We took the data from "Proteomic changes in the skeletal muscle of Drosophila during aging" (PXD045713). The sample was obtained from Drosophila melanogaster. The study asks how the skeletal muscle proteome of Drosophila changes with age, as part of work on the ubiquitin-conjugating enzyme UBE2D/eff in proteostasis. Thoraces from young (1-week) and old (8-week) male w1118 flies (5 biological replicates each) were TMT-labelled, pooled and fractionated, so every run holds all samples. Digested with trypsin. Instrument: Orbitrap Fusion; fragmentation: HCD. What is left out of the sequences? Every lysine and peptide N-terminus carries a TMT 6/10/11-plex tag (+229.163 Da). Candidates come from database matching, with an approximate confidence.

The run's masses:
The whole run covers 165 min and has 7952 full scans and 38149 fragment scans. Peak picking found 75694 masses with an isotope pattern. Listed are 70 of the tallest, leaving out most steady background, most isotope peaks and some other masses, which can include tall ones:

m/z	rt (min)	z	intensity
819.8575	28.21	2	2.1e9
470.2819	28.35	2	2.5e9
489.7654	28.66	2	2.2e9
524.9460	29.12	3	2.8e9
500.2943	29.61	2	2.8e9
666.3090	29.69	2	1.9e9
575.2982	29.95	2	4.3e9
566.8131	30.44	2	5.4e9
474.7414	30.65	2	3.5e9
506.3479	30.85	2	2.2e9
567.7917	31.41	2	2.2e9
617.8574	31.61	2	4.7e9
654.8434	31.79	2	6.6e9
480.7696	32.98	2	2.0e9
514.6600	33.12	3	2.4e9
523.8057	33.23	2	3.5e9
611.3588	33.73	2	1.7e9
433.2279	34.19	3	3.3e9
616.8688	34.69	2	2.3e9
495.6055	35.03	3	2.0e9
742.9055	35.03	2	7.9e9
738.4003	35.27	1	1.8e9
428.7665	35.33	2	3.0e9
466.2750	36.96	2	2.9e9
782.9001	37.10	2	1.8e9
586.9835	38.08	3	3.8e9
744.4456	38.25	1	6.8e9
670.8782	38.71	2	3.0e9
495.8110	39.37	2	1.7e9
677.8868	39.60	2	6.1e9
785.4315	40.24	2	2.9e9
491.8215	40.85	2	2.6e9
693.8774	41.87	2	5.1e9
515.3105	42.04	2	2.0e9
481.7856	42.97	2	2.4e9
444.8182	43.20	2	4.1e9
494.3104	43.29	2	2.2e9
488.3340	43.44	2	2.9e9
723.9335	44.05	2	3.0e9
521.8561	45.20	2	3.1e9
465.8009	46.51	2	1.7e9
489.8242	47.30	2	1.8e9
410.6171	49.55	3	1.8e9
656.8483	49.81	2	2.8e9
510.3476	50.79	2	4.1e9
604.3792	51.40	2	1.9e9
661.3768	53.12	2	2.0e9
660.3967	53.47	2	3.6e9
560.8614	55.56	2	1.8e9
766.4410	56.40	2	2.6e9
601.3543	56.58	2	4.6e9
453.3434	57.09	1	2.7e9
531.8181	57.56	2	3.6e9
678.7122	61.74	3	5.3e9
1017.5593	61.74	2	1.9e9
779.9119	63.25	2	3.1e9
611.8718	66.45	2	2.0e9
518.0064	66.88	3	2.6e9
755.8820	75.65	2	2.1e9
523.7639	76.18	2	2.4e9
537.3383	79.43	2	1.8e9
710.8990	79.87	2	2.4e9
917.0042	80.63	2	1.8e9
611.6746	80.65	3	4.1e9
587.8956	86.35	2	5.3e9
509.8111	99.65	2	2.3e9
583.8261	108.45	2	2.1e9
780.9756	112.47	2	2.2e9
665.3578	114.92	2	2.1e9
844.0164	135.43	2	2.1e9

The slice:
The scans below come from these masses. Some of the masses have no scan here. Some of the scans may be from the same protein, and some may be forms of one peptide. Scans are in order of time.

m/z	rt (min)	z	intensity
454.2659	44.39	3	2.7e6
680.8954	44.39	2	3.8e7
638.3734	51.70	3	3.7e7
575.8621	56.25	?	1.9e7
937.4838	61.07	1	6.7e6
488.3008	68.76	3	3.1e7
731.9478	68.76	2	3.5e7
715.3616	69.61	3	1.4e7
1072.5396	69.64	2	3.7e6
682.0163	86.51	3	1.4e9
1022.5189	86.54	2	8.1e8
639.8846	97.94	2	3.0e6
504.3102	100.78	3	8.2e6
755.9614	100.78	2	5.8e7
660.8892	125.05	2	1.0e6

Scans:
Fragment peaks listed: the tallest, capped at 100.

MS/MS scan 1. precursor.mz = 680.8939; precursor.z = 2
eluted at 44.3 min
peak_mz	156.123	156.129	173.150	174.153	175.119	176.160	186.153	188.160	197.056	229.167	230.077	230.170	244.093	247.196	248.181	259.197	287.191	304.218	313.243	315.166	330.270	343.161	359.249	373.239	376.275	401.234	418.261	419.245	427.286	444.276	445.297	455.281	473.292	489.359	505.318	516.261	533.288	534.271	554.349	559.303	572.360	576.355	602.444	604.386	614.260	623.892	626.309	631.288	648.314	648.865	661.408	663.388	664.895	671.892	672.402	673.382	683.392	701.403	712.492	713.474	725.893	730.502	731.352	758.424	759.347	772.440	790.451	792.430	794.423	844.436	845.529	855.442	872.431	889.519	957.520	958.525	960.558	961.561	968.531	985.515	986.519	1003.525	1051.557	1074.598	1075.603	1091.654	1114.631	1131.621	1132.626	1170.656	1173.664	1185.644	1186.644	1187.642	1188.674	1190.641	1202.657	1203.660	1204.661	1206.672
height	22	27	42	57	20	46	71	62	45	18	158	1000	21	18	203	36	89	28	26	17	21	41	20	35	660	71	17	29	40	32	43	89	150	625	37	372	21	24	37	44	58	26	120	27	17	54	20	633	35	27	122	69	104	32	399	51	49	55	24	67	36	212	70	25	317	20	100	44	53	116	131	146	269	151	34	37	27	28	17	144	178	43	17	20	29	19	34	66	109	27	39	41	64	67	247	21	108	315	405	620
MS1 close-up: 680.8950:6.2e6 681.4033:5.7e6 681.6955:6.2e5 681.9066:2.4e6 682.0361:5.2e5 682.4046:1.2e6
Fragment matches: 376.275 y1 +K, 489.359 y2 +L, 602.444 y3 +L, 730.502 y4 +Q, 845.529 y5 +D, 960.558 y6 +D, 1074.598 y7 +N, 287.191 b1 +G, 401.234 b2 +N, 516.261 b3 +D, 631.288 b4 +D, 759.347 b5 +Q, 872.431 b6 +L, 985.515 b7 +L, 359.249 y1-NH3, 712.492 y4-H2O, 713.474 y4-NH3, 614.260 b4-NH3, 259.197 a1, 373.239 a2, 731.352 a5, 844.436 a6, 957.520 a7, 671.892 precursor-H2O²⁺, 230.170 intact tag, 958.525 a7 isotope, 961.561 y6 isotope, 986.519 b7 isotope
Assignment: GNDDQLLK
Posterior probability: 0.99

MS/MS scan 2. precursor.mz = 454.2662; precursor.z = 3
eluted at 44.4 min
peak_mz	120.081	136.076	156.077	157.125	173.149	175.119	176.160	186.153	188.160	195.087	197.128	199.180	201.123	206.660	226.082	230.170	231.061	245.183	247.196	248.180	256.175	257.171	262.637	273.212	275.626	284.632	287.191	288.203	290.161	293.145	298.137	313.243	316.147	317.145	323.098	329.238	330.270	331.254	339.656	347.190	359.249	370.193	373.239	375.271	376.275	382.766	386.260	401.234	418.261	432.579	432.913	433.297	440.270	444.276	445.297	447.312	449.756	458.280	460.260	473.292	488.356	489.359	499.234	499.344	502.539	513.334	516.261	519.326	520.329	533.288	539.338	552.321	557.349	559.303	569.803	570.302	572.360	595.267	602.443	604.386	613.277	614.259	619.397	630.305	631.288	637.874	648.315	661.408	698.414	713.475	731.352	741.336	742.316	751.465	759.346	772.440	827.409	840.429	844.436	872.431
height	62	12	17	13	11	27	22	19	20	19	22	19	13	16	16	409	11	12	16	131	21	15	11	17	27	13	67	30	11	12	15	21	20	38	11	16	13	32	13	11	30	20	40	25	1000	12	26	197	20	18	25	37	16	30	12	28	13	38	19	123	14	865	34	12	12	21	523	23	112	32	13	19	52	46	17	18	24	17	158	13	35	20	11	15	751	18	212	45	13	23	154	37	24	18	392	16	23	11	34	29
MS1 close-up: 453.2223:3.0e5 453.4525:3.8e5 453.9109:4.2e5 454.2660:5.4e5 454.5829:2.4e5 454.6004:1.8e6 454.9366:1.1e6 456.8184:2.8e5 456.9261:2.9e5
The same neutral mass as scan 1, in a different charge state and at about the same time. The peaks in common include that scan's b2, b3, b4, b5, b6, y1, y2 and y3.
Fragment matches: 376.275 y1 +K, 489.359 y2 +L, 245.183 y2²⁺, 602.443 y3 +L, 287.191 b1 +G, 401.234 b2 +N, 516.261 b3 +D, 631.288 b4 +D, 759.346 b5 +Q, 872.431 b6 +L, 359.249 y1-NH3, 713.475 y4-NH3, 499.234 b3-NH3, 613.277 b4-H2O, 614.259 b4-NH3, 741.336 b5-H2O, 742.316 b5-NH3, 373.239 a2, 731.352 a5, 844.436 a6, 231.061 internal DD, 230.170 intact tag
Assignment: GNDDQLLK
Posterior probability: 0.99

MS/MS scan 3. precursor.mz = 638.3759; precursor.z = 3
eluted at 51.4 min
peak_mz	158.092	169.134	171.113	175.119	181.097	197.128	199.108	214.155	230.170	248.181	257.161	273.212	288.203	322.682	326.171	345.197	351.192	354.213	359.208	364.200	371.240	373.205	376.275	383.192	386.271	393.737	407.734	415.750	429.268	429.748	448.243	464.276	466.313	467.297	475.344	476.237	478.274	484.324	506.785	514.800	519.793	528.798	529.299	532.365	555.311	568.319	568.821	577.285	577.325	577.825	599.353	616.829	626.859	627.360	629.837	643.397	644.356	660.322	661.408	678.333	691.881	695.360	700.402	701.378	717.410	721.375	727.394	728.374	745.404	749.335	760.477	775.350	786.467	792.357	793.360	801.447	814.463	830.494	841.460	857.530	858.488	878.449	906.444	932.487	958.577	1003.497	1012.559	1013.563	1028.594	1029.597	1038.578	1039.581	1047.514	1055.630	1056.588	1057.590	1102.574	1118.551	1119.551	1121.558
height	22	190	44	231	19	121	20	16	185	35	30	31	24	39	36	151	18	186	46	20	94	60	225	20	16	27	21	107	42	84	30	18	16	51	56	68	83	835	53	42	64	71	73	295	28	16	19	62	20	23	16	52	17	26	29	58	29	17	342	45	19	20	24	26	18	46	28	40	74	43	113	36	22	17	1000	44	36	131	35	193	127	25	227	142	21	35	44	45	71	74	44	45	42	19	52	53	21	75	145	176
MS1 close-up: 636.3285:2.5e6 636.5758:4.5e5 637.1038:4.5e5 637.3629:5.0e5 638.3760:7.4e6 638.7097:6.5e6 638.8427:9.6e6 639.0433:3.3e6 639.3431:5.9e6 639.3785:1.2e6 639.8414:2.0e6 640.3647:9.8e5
Fragment matches: 376.275 y1 +K, 475.344 y2 +V, 532.365 y3 +G, 661.408 y4 +E, 760.477 y5 +V, 857.530 y6 +P, 429.268 y6²⁺, 958.577 y7 +T, 1055.630 y8 +P, 386.271 b1 +R, 644.356 b3 +EE, 322.682 b3²⁺, 745.404 b4 +T, 373.205 b4²⁺, 858.488 b5 +I, 429.748 b5²⁺, 478.274 b6²⁺ +P, 1056.588 b7 +T, 528.798 b7²⁺, 577.325 b8²⁺ +P, 626.859 b9²⁺ +V, 643.397 y4-H2O, 727.394 b4-H2O, 728.374 b4-NH3, 364.200 b4-H2O²⁺, 841.460 b5-NH3, 1038.578 b7-H2O, 519.793 b7-H2O²⁺, 568.319 b8-H2O²⁺, 717.410 a4, 830.494 a5, 1028.594 a7, 326.171 internal PVE, 383.192 internal PVEG, 230.170 intact tag, 529.299 b7²⁺ isotope, 568.821 b8-H2O²⁺ isotope, 577.825 b8²⁺ isotope, 627.360 b9²⁺ isotope, 1029.597 a7 isotope, 1039.581 b7-H2O isotope, 1057.590 b7 isotope
Assignment: REETIPTPVEGVK
Posterior probability: 0.99

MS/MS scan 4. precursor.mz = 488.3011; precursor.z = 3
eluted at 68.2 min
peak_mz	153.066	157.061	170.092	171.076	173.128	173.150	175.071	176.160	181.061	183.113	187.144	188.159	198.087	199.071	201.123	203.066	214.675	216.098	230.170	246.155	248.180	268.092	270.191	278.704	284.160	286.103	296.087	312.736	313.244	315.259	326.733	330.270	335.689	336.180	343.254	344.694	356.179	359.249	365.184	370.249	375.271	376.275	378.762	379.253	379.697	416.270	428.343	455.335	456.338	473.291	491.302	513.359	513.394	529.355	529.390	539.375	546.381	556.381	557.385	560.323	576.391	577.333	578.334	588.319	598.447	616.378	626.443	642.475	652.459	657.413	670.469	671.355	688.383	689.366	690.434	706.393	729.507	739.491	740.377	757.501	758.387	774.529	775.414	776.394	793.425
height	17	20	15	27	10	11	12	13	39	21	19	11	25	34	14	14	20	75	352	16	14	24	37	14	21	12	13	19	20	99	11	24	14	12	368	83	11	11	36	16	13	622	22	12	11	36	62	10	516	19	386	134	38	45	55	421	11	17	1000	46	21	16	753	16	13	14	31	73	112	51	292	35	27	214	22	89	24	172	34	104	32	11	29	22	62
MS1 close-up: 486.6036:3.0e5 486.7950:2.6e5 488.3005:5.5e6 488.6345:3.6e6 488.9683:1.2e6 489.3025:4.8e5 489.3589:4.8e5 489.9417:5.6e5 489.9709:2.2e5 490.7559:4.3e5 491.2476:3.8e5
Fragment matches: 376.275 y1 +K, 491.302 y2 +D, 246.155 y2²⁺, 578.334 y3 +S, 706.393 y4 +Q, 793.425 y5 +S, 343.254 b1 +L, 456.338 b2 +I, 557.385 b3 +T, 670.469 b4 +L, 757.501 b5 +S, 359.249 y1-NH3, 473.291 y2-H2O, 560.323 y3-H2O, 688.383 y4-H2O, 689.366 y4-NH3, 344.694 y4-H2O²⁺, 775.414 y5-H2O, 776.394 y5-NH3, 539.375 b3-H2O, 652.459 b4-H2O, 739.491 b5-H2O, 315.259 a1, 428.343 a2, 529.390 a3, 642.475 a4, 729.507 a5, 173.128 internal LS-CO, 175.071 internal SD-CO, 183.113 internal LS-H2O, 198.087 internal SQ-H2O, 201.123 internal LS, 203.066 internal SD, 216.098 internal SQ, 230.170 intact tag
Assignment: LITLSQSDK
Posterior probability: 0.99

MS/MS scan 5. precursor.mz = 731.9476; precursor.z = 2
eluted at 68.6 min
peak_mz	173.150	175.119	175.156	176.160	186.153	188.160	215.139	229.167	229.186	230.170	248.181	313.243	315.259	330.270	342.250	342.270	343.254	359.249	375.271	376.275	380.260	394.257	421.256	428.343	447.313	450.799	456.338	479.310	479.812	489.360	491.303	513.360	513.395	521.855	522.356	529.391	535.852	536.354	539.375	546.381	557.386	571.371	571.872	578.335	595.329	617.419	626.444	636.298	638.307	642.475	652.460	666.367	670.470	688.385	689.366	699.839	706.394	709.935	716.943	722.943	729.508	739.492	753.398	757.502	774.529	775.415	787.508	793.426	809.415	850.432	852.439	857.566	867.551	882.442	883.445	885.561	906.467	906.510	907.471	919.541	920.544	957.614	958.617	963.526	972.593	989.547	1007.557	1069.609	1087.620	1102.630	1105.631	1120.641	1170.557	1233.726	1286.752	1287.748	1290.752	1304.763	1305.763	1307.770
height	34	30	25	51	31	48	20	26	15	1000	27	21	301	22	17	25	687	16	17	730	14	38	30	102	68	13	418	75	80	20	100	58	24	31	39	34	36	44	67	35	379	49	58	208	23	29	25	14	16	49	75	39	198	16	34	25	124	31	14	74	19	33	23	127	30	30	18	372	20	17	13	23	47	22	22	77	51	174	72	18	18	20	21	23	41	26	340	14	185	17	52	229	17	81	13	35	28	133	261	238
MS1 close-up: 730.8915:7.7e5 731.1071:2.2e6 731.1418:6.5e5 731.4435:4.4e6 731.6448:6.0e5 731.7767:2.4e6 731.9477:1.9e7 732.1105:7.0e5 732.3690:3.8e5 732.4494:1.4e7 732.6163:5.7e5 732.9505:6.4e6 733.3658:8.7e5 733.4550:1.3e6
The same neutral mass as scan 4, in a different charge state and at about the same time. Shared peaks include that scan's b3, b4, b5, y1, y2, y3, y4 and y5.
Fragment matches: 376.275 y1 +K, 491.303 y2 +D, 578.335 y3 +S, 706.394 y4 +Q, 793.426 y5 +S, 906.510 y6 +L, 1007.557 y7 +T, 1120.641 y8 +I, 343.254 b1 +L, 456.338 b2 +I, 557.386 b3 +T, 670.470 b4 +L, 757.502 b5 +S, 885.561 b6 +Q, 972.593 b7 +S, 1087.620 b8 +D, 359.249 y1-NH3, 688.385 y4-H2O, 689.366 y4-NH3, 775.415 y5-H2O, 989.547 y7-H2O, 1102.630 y8-H2O, 539.375 b3-H2O, 652.460 b4-H2O, 739.492 b5-H2O, 867.551 b6-H2O, 1069.609 b8-H2O, 315.259 a1, 428.343 a2, 529.391 a3, 642.475 a4, 729.508 a5, 857.566 a6, 722.943 precursor-H2O²⁺, 215.139 internal IT, 230.170 intact tag
Assignment: LITLSQSDK
Posterior probability: 0.99
Likely interfering peptide: KAEIGIAMGSGTAVAK (3+), giving 447.313 y2, 546.381 y3, 617.419 y4, 787.508 b3, 919.541 y8, 957.614 b5

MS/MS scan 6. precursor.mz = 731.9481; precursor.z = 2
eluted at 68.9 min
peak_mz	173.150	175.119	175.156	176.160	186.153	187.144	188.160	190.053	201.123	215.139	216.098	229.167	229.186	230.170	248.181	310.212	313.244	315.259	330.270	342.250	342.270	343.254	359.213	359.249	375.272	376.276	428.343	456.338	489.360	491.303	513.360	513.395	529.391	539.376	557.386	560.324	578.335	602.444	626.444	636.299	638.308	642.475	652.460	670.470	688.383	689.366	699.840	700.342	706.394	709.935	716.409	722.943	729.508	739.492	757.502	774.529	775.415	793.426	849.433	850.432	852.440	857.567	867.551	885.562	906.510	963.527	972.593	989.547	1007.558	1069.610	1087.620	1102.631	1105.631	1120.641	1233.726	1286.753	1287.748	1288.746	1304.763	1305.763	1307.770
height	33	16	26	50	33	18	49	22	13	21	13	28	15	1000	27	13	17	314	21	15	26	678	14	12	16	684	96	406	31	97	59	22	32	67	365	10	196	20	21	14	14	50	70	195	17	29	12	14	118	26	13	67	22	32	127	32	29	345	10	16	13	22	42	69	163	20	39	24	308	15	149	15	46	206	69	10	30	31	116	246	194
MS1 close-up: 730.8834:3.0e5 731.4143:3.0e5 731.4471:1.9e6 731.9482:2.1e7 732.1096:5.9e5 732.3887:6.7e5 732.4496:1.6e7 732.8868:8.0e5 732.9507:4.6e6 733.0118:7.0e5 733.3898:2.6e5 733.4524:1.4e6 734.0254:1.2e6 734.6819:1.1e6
Same neutral mass as scan 4, in a different charge state. The peaks in common include that scan's b3, b4, b5, y1, y2, y3, y4 and y5.
Fragment matches: 376.276 y1 +K, 491.303 y2 +D, 578.335 y3 +S, 706.394 y4 +Q, 793.426 y5 +S, 906.510 y6 +L, 1007.558 y7 +T, 1120.641 y8 +I, 343.254 b1 +L, 456.338 b2 +I, 557.386 b3 +T, 670.470 b4 +L, 757.502 b5 +S, 885.562 b6 +Q, 972.593 b7 +S, 1087.620 b8 +D, 359.249 y1-NH3, 560.324 y3-H2O, 688.383 y4-H2O, 689.366 y4-NH3, 775.415 y5-H2O, 989.547 y7-H2O, 1102.631 y8-H2O, 539.376 b3-H2O, 652.460 b4-H2O, 739.492 b5-H2O, 867.551 b6-H2O, 1069.610 b8-H2O, 315.259 a1, 428.343 a2, 529.391 a3, 642.475 a4, 729.508 a5, 857.567 a6, 722.943 precursor-H2O²⁺, 187.144 internal IT-CO, 201.123 internal LS, 215.139 internal IT, 216.098 internal SQ, 230.170 intact tag
Assignment: LITLSQSDK
Posterior probability: 0.99

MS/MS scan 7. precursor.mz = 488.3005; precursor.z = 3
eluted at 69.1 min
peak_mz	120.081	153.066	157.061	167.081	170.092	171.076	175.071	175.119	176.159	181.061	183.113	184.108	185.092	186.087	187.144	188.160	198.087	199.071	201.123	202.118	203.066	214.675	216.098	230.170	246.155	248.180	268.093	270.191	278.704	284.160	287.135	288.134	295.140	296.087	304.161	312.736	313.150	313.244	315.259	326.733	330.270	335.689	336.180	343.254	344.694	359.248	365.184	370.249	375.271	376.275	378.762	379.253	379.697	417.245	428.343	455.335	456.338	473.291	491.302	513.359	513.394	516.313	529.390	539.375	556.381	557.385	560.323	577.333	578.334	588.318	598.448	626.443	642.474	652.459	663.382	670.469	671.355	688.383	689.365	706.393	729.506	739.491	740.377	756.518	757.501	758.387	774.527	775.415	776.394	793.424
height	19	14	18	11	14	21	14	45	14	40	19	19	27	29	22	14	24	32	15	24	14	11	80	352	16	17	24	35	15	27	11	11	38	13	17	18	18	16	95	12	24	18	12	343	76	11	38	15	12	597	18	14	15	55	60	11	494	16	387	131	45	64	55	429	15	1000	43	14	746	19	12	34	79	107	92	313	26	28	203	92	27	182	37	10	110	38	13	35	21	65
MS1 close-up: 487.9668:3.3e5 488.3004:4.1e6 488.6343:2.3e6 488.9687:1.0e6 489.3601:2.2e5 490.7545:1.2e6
Same neutral mass as scan 5, at another charge and at about the same time. Shared peaks include scan 5's b3, b4, b5, y1, y2, y3, y4 and y5.
Fragment matches: 376.275 y1 +K, 491.302 y2 +D, 246.155 y2²⁺, 578.334 y3 +S, 706.393 y4 +Q, 793.424 y5 +S, 343.254 b1 +L, 456.338 b2 +I, 557.385 b3 +T, 670.469 b4 +L, 757.501 b5 +S, 359.248 y1-NH3, 473.291 y2-H2O, 560.323 y3-H2O, 688.383 y4-H2O, 689.365 y4-NH3, 344.694 y4-H2O²⁺, 775.415 y5-H2O, 776.394 y5-NH3, 539.375 b3-H2O, 652.459 b4-H2O, 739.491 b5-H2O, 315.259 a1, 428.343 a2, 529.390 a3, 642.474 a4, 729.506 a5, 175.071 internal SD-CO, 183.113 internal LS-H2O, 198.087 internal SQ-H2O, 201.123 internal LS, 203.066 internal SD, 216.098 internal SQ, 230.170 intact tag
Assignment: LITLSQSDK
Posterior probability: 0.99

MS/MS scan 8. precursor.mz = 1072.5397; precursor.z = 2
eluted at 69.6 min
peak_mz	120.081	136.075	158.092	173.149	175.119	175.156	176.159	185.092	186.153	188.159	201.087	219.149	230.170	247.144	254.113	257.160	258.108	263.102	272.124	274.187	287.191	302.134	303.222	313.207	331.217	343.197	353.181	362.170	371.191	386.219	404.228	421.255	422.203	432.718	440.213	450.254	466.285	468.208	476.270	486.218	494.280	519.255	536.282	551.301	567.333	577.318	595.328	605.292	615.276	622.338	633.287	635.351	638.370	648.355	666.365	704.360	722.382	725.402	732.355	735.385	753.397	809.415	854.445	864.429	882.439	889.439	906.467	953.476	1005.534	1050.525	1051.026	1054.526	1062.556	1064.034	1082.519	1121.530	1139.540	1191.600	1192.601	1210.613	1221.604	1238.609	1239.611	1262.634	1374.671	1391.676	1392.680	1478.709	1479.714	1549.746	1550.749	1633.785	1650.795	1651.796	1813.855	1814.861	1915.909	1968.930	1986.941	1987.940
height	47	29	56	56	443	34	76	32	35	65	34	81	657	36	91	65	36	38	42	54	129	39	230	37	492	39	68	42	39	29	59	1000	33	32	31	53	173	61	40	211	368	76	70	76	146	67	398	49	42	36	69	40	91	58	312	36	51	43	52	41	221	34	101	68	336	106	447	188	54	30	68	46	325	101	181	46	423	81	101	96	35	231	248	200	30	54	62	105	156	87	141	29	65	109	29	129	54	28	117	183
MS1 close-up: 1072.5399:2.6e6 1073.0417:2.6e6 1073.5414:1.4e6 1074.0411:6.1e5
Fragment matches: 175.119 y1 +R, 274.187 y2 +V, 421.255 y3 +F, 536.282 y4 +D, 635.351 y5 +V, 722.382 y6 +S, 809.415 y7 +S, 906.467 y8 +P, 1005.534 y9 +V, 1062.556 y10 +G, 1191.600 y11 +E, 1262.634 y12 +A, 1391.676 y13 +E, 1478.709 y14 +S, 1549.746 y15 +A, 1650.795 y16 +T, 1813.855 y17 +Y, 331.217 b1 +T, 494.280 b2 +Y, 595.328 b3 +T, 666.365 b4 +A, 753.397 b5 +S, 882.439 b6 +E, 953.476 b7 +A, 1082.519 b8 +E, 1139.540 b9 +G, 1238.609 b10 +V, 158.092 y1-NH3, 257.160 y2-NH3, 404.228 y3-NH3, 519.255 y4-NH3, 889.439 y8-NH3, 476.270 b2-H2O, 577.318 b3-H2O, 648.355 b4-H2O, 735.385 b5-H2O, 864.429 b6-H2O, 1121.530 b9-H2O, 303.222 a1, 466.285 a2, 567.333 a3, 638.370 a4, 725.402 a5, 854.445 a6, 1054.526 a8, 1210.613 a10, 1064.034 precursor-NH3²⁺, 185.092 internal PS, 201.087 internal EA, 219.149 internal FV-CO, 247.144 internal FV, 254.113 internal PSS-H2O, 258.108 internal AEG, 263.102 internal DF, 272.124 internal PSS, 302.134 internal SVD, 362.170 internal VDF, 371.191 internal VPSS, 486.218 internal PSSVD, 633.287 internal PSSVDF, 120.081 immonium F, 136.075 immonium Y, 230.170 intact tag, 1192.601 y11 isotope, 1239.611 b10 isotope, 1392.680 y13 isotope, 1479.714 y14 isotope, 1550.749 y15 isotope, 1651.796 y16 isotope
Assignment: TYTASEAEGVPSSVDFVR
Posterior probability: 0.99

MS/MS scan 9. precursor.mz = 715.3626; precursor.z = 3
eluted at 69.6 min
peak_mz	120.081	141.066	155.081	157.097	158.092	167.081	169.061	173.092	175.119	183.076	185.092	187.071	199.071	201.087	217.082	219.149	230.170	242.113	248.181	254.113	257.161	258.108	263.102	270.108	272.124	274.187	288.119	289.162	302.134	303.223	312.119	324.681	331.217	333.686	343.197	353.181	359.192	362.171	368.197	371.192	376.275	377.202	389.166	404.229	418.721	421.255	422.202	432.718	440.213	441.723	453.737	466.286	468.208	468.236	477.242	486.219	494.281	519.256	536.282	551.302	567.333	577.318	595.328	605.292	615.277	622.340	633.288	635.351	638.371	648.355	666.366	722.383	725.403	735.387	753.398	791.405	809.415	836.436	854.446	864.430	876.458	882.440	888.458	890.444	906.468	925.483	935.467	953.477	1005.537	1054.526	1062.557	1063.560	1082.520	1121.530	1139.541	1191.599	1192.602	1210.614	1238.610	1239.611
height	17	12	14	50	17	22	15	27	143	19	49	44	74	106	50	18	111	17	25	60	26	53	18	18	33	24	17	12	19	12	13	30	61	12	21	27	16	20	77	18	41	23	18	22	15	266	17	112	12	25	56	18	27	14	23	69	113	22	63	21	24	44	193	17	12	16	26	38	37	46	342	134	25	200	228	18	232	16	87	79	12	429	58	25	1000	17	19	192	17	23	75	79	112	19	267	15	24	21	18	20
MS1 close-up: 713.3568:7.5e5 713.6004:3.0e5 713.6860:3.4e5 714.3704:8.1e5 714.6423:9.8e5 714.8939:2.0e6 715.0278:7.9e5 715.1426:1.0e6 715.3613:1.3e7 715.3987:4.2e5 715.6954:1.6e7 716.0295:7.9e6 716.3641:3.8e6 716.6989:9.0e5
Same neutral mass as scan 8, at another charge and at about the same time. Recurring here: that scan's y4, y5, y6, y7, y8, y9, y10 and y11.
Fragment matches: 175.119 y1 +R, 274.187 y2 +V, 421.255 y3 +F, 536.282 y4 +D, 635.351 y5 +V, 722.383 y6 +S, 809.415 y7 +S, 906.468 y8 +P, 453.737 y8²⁺, 1005.537 y9 +V, 1062.557 y10 +G, 1191.599 y11 +E, 605.292 y17³⁺, 331.217 b1 +T, 494.281 b2 +Y, 595.328 b3 +T, 666.366 b4 +A, 753.398 b5 +S, 882.440 b6 +E, 953.477 b7 +A, 1082.520 b8 +E, 1139.541 b9 +G, 1238.610 b10 +V, 158.092 y1-NH3, 257.161 y2-NH3, 404.229 y3-NH3, 519.256 y4-NH3, 353.181 y6-NH3²⁺, 791.405 y7-H2O, 888.458 y8-H2O, 577.318 b3-H2O, 648.355 b4-H2O, 735.387 b5-H2O, 864.430 b6-H2O, 935.467 b7-H2O, 1121.530 b9-H2O, 303.223 a1, 466.286 a2, 567.333 a3, 638.371 a4, 725.403 a5, 854.446 a6, 925.483 a7, 1054.526 a8, 1210.614 a10, 155.081 internal TA-H2O, 157.097 internal GV, 167.081 internal PS-H2O, 169.061 internal EG-H2O, 173.092 internal TA, 183.076 internal EA-H2O, 185.092 internal PS, 187.071 internal EG, 199.071 internal SE-H2O, 201.087 internal EA, 217.082 internal SE, 254.113 internal PSS-H2O, 258.108 internal AEG, 263.102 internal DF, 270.108 internal ASE-H2O, 272.124 internal PSS, 288.119 internal ASE, 302.134 internal SVD, 362.171 internal VDF, 371.192 internal VPSS, 389.166 internal TASE, 486.219 internal PSSVD, 633.288 internal PSSVDF, 120.081 immonium F, 230.170 intact tag, 1063.560 y10 isotope, 1239.611 b10 isotope
Assignment: TYTASEAEGVPSSVDFVR
Posterior probability: 0.99

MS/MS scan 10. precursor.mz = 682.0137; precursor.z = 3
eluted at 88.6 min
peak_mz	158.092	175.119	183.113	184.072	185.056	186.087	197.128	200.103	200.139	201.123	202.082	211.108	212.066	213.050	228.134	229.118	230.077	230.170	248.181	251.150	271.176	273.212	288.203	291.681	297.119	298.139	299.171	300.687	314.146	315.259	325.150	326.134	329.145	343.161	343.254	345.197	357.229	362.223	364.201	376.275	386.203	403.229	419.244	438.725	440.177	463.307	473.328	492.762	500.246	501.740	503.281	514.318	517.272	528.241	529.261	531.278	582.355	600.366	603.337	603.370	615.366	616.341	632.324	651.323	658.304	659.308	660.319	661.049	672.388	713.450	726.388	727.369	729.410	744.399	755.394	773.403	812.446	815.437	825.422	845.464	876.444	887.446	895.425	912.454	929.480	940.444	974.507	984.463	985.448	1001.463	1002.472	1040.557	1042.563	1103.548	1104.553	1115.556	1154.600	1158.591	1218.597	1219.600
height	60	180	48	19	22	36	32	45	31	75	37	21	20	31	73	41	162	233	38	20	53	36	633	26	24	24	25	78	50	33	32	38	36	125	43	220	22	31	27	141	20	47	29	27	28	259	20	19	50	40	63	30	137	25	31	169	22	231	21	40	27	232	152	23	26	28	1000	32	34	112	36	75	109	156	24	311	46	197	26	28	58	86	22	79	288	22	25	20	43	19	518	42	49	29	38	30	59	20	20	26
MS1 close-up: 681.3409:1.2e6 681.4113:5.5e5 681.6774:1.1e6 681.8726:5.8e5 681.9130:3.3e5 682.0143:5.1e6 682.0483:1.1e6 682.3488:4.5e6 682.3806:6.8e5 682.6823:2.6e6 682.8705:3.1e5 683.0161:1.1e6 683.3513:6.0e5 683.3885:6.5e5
Fragment matches: 175.119 y1 +R, 288.203 y2 +L, 403.229 y3 +D, 517.272 y4 +N, 616.341 y5 +V, 744.399 y6 +Q, 815.437 y7 +A, 929.480 y8 +N, 1042.563 y9 +L, 345.197 b1 +D, 531.278 b2 +W, 660.319 b3 +E, 773.403 b4 +I, 887.446 b5 +N, 1002.472 b6 +D, 1115.556 b7 +L, 158.092 y1-NH3, 271.176 y2-NH3, 386.203 y3-NH3, 500.246 y4-NH3, 726.388 y6-H2O, 727.369 y6-NH3, 912.454 y8-NH3, 755.394 b4-H2O, 984.463 b6-H2O, 985.448 b6-NH3, 503.281 a2, 632.324 a3, 186.087 internal NA, 200.103 internal AQ, 200.139 internal IN-CO, 201.123 internal DL-CO, 202.082 internal ND-CO, 228.134 internal IN, 229.118 internal DL, 230.077 internal ND, 299.171 internal LNA, 314.146 internal NAQ, 329.145 internal VND, 343.161 internal IND, 230.170 intact tag
Assignment: DWEINDLNAQVNDLR
Posterior probability: 0.99

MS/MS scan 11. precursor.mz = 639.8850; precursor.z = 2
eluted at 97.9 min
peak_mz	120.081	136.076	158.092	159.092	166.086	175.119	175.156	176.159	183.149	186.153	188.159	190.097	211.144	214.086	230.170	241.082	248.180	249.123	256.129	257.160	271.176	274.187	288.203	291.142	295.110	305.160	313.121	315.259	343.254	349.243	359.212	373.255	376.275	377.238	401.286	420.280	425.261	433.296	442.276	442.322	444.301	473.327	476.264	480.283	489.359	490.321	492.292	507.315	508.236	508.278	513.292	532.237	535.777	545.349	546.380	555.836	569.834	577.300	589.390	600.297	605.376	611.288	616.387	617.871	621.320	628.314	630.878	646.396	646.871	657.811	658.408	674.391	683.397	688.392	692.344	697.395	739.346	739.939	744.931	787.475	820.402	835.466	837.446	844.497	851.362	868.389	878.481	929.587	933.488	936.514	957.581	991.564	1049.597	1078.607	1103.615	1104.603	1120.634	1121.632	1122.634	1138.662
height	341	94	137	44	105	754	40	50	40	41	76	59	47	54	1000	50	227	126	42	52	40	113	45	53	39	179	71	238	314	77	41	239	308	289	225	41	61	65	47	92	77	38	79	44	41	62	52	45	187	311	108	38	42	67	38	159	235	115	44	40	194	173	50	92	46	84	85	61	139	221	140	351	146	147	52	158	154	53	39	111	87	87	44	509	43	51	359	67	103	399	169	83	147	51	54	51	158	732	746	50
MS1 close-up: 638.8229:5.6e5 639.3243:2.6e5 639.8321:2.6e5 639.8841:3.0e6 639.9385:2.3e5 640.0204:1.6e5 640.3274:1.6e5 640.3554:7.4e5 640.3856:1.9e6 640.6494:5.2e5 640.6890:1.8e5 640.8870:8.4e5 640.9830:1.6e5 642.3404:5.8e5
Fragment matches: 175.119 y1 +R, 288.203 y2 +I, 401.286 y3 +L, 837.446 y7, 936.514 y8 +V, 343.254 b1 +I, 442.322 b2 +V, 616.387 b4 +SS, 878.481 b6 +FD, 991.564 b7 +L, 158.092 y1-NH3, 271.176 y2-NH3, 315.259 a1, 630.878 precursor-H2O²⁺, 120.081 immonium F, 230.170 intact tag
Assignment: IVSSFDLIR
Posterior probability: 0.80

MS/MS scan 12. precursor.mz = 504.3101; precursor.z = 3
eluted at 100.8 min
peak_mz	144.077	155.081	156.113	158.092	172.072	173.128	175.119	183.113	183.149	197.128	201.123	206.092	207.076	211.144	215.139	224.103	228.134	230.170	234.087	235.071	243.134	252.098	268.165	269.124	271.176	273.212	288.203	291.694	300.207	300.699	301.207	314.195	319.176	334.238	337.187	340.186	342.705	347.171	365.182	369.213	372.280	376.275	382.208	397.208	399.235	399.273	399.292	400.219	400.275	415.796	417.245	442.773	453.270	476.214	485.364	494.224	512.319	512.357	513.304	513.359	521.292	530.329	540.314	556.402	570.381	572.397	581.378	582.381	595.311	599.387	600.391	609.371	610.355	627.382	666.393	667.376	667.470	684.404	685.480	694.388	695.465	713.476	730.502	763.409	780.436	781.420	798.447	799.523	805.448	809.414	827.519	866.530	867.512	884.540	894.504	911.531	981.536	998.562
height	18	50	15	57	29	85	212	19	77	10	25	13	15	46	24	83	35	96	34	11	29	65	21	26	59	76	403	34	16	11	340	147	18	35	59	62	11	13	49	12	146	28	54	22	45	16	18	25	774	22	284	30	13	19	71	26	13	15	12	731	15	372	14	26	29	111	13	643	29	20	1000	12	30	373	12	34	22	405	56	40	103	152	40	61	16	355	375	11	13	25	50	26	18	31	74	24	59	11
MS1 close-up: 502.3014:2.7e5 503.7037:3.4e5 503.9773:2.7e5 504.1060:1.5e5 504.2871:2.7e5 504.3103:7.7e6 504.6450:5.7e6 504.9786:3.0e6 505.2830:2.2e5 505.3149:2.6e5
Fragment matches: 175.119 y1 +R, 288.203 y2 +L, 417.245 y3 +E, 530.329 y4 +L, 627.382 y5 +P, 314.195 y5²⁺, 684.404 y6 +G, 342.705 y6²⁺, 798.447 y7 +N, 911.531 y8 +L, 998.562 y9 +S, 301.207 b1 +A, 400.275 b2 +V, 513.359 b3 +L, 600.391 b4 +S, 713.476 b5 +L, 827.519 b6 +N, 884.540 b7 +G, 158.092 y1-NH3, 271.176 y2-NH3, 399.235 y3-H2O, 400.219 y3-NH3, 512.319 y4-H2O, 513.304 y4-NH3, 609.371 y5-H2O, 610.355 y5-NH3, 666.393 y6-H2O, 667.376 y6-NH3, 780.436 y7-H2O, 781.420 y7-NH3, 894.504 y8-NH3, 981.536 y9-NH3, 582.381 b4-H2O, 695.465 b5-H2O, 866.530 b7-H2O, 867.512 b7-NH3, 273.212 a1, 372.280 a2, 485.364 a3, 572.397 a4, 685.480 a5, 799.523 a6, 144.077 internal NG-CO, 155.081 internal GP, 172.072 internal NG, 173.128 internal LS-CO, 183.113 internal LS-H2O, 183.149 internal PL-CO, 201.123 internal LS, 211.144 internal PL, 215.139 internal LE-CO, 228.134 internal LN, 243.134 internal LE, 268.165 internal GPL, 269.124 internal NGP, 340.186 internal PLE, 382.208 internal LNGP, 397.208 internal GPLE, 453.270 internal PLEL, 230.170 intact tag
Assignment: AVLSLNGPLELR
Posterior probability: 0.99

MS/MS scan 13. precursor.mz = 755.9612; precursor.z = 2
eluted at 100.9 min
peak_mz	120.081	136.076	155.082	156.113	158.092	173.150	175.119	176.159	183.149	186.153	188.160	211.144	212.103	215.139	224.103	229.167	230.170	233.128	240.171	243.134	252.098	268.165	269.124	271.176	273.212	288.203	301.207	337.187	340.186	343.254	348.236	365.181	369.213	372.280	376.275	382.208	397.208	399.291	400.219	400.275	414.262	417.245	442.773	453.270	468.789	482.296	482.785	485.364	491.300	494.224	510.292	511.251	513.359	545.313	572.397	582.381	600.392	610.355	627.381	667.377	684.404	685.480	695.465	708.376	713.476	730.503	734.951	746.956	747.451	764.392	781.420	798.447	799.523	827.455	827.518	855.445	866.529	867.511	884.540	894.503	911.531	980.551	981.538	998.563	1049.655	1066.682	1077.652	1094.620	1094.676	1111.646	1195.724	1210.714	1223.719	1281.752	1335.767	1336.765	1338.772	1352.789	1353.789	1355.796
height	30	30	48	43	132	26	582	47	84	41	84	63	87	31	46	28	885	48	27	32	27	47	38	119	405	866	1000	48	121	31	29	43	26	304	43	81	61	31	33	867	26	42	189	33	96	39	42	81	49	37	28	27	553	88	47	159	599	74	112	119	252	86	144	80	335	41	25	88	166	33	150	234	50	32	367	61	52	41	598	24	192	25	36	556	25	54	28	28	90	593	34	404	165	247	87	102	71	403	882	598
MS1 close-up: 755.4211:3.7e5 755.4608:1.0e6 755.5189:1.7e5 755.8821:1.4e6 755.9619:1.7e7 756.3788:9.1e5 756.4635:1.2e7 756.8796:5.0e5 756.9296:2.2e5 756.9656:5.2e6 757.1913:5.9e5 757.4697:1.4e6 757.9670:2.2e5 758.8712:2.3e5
Same neutral mass as scan 12, in a different charge state and at about the same time. Shared peaks include that scan's y1, y2, y3, y5, y6, y7, y8 and y9.
Fragment matches: 175.119 y1 +R, 288.203 y2 +L, 417.245 y3 +E, 627.381 y5 +PL, 684.404 y6 +G, 798.447 y7 +N, 911.531 y8 +L, 998.563 y9 +S, 1111.646 y10 +L, 1210.714 y11 +V, 301.207 b1 +A, 400.275 b2 +V, 513.359 b3 +L, 600.392 b4 +S, 713.476 b5 +L, 827.518 b6 +N, 884.540 b7 +G, 1094.676 b9 +PL, 1223.719 b10 +E, 158.092 y1-NH3, 271.176 y2-NH3, 400.219 y3-NH3, 610.355 y5-NH3, 667.377 y6-NH3, 781.420 y7-NH3, 894.503 y8-NH3, 980.551 y9-H2O, 981.538 y9-NH3, 1094.620 y10-NH3, 582.381 b4-H2O, 695.465 b5-H2O, 866.529 b7-H2O, 867.511 b7-NH3, 1077.652 b9-NH3, 273.212 a1, 372.280 a2, 485.364 a3, 572.397 a4, 685.480 a5, 799.523 a6, 1066.682 a9, 1195.724 a10, 746.956 precursor-H2O²⁺, 747.451 precursor-NH3²⁺, 155.082 internal GP, 183.149 internal PL-CO, 211.144 internal PL, 215.139 internal LE-CO, 243.134 internal LE, 268.165 internal GPL, 269.124 internal NGP, 340.186 internal PLE, 382.208 internal LNGP, 397.208 internal GPLE, 453.270 internal PLEL, 230.170 intact tag
Assignment: AVLSLNGPLELR
Posterior probability: 0.99

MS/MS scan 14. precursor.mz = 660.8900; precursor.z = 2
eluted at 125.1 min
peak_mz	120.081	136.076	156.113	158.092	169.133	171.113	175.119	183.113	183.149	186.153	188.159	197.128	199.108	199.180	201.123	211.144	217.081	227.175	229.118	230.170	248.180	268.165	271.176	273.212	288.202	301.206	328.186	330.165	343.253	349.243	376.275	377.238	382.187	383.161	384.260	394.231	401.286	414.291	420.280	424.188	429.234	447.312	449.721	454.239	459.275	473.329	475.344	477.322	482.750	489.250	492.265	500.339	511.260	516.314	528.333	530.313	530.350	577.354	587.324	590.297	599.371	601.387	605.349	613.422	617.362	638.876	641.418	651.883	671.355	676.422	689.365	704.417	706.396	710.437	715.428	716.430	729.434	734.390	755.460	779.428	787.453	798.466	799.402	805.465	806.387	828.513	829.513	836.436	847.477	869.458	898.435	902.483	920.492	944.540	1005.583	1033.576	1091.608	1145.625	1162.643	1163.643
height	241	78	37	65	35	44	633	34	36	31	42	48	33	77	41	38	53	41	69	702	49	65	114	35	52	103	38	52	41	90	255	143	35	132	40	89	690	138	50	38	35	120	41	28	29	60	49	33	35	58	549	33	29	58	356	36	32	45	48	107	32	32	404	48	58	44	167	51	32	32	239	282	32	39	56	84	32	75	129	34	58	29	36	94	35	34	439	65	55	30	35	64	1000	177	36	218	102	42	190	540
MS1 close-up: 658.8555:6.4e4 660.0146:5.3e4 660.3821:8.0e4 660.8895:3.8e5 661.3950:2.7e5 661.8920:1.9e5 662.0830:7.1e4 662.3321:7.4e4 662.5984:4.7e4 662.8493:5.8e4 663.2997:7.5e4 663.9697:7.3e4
Fragment matches: 175.119 y1 +R, 288.202 y2 +I, 401.286 y3 +L, 516.314 y4 +D, 617.362 y5 +T, 716.430 y6 +V, 829.513 y7 +L, 944.540 y8 +D, 377.238 b1 +F, 492.265 b2 +D, 605.349 b3 +L, 704.417 b4 +V, 805.465 b5 +T, 920.492 b6 +D, 1033.576 b7 +L, 158.092 y1-NH3, 271.176 y2-NH3, 384.260 y3-NH3, 787.453 b5-H2O, 902.483 b6-H2O, 349.243 a1, 577.354 a3, 676.422 a4, 1005.583 a7, 651.883 precursor-H2O²⁺, 183.113 internal VT-H2O, 199.180 internal LI-CO, 201.123 internal VT, 217.081 internal TD, 227.175 internal LI, 229.118 internal DL, 328.186 internal DLV, 330.165 internal TDL, 429.234 internal DLVT, 120.081 immonium F, 230.170 intact tag
Assignment: FDLVTDLIR
Posterior probability: 0.99

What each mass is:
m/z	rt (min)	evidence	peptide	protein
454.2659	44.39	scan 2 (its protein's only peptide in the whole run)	GNDDQLLK	CSN8 (rests on one peptide)
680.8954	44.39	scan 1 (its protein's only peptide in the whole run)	GNDDQLLK	CSN8 (rests on one peptide)
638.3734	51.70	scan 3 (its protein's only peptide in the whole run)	REETIPTPVEGVK	Pepck1 (rests on one peptide)
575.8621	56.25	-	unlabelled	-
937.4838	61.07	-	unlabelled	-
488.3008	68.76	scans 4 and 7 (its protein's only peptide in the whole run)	LITLSQSDK	ringer (rests on one peptide)
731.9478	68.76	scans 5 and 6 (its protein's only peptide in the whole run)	LITLSQSDK	ringer (rests on one peptide)
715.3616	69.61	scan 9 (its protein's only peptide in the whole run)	TYTASEAEGVPSSVDFVR	Cka (rests on one peptide)
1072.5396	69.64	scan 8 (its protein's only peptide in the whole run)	TYTASEAEGVPSSVDFVR	Cka (rests on one peptide)
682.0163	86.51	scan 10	DWEINDLNAQVNDLR	wupA
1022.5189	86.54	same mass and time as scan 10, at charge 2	DWEINDLNAQVNDLR	wupA
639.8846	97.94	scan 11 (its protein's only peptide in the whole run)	IVSSFDLIR (uncertain)	DCP2, if the peptide is right (rests on one peptide)
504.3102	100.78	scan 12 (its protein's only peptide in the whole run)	AVLSLNGPLELR	VhaAC45RP (rests on one peptide)
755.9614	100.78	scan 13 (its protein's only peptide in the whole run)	AVLSLNGPLELR	VhaAC45RP (rests on one peptide)
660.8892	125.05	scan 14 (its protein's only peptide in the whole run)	FDLVTDLIR	GH23453p (Q961H2) (rests on one peptide)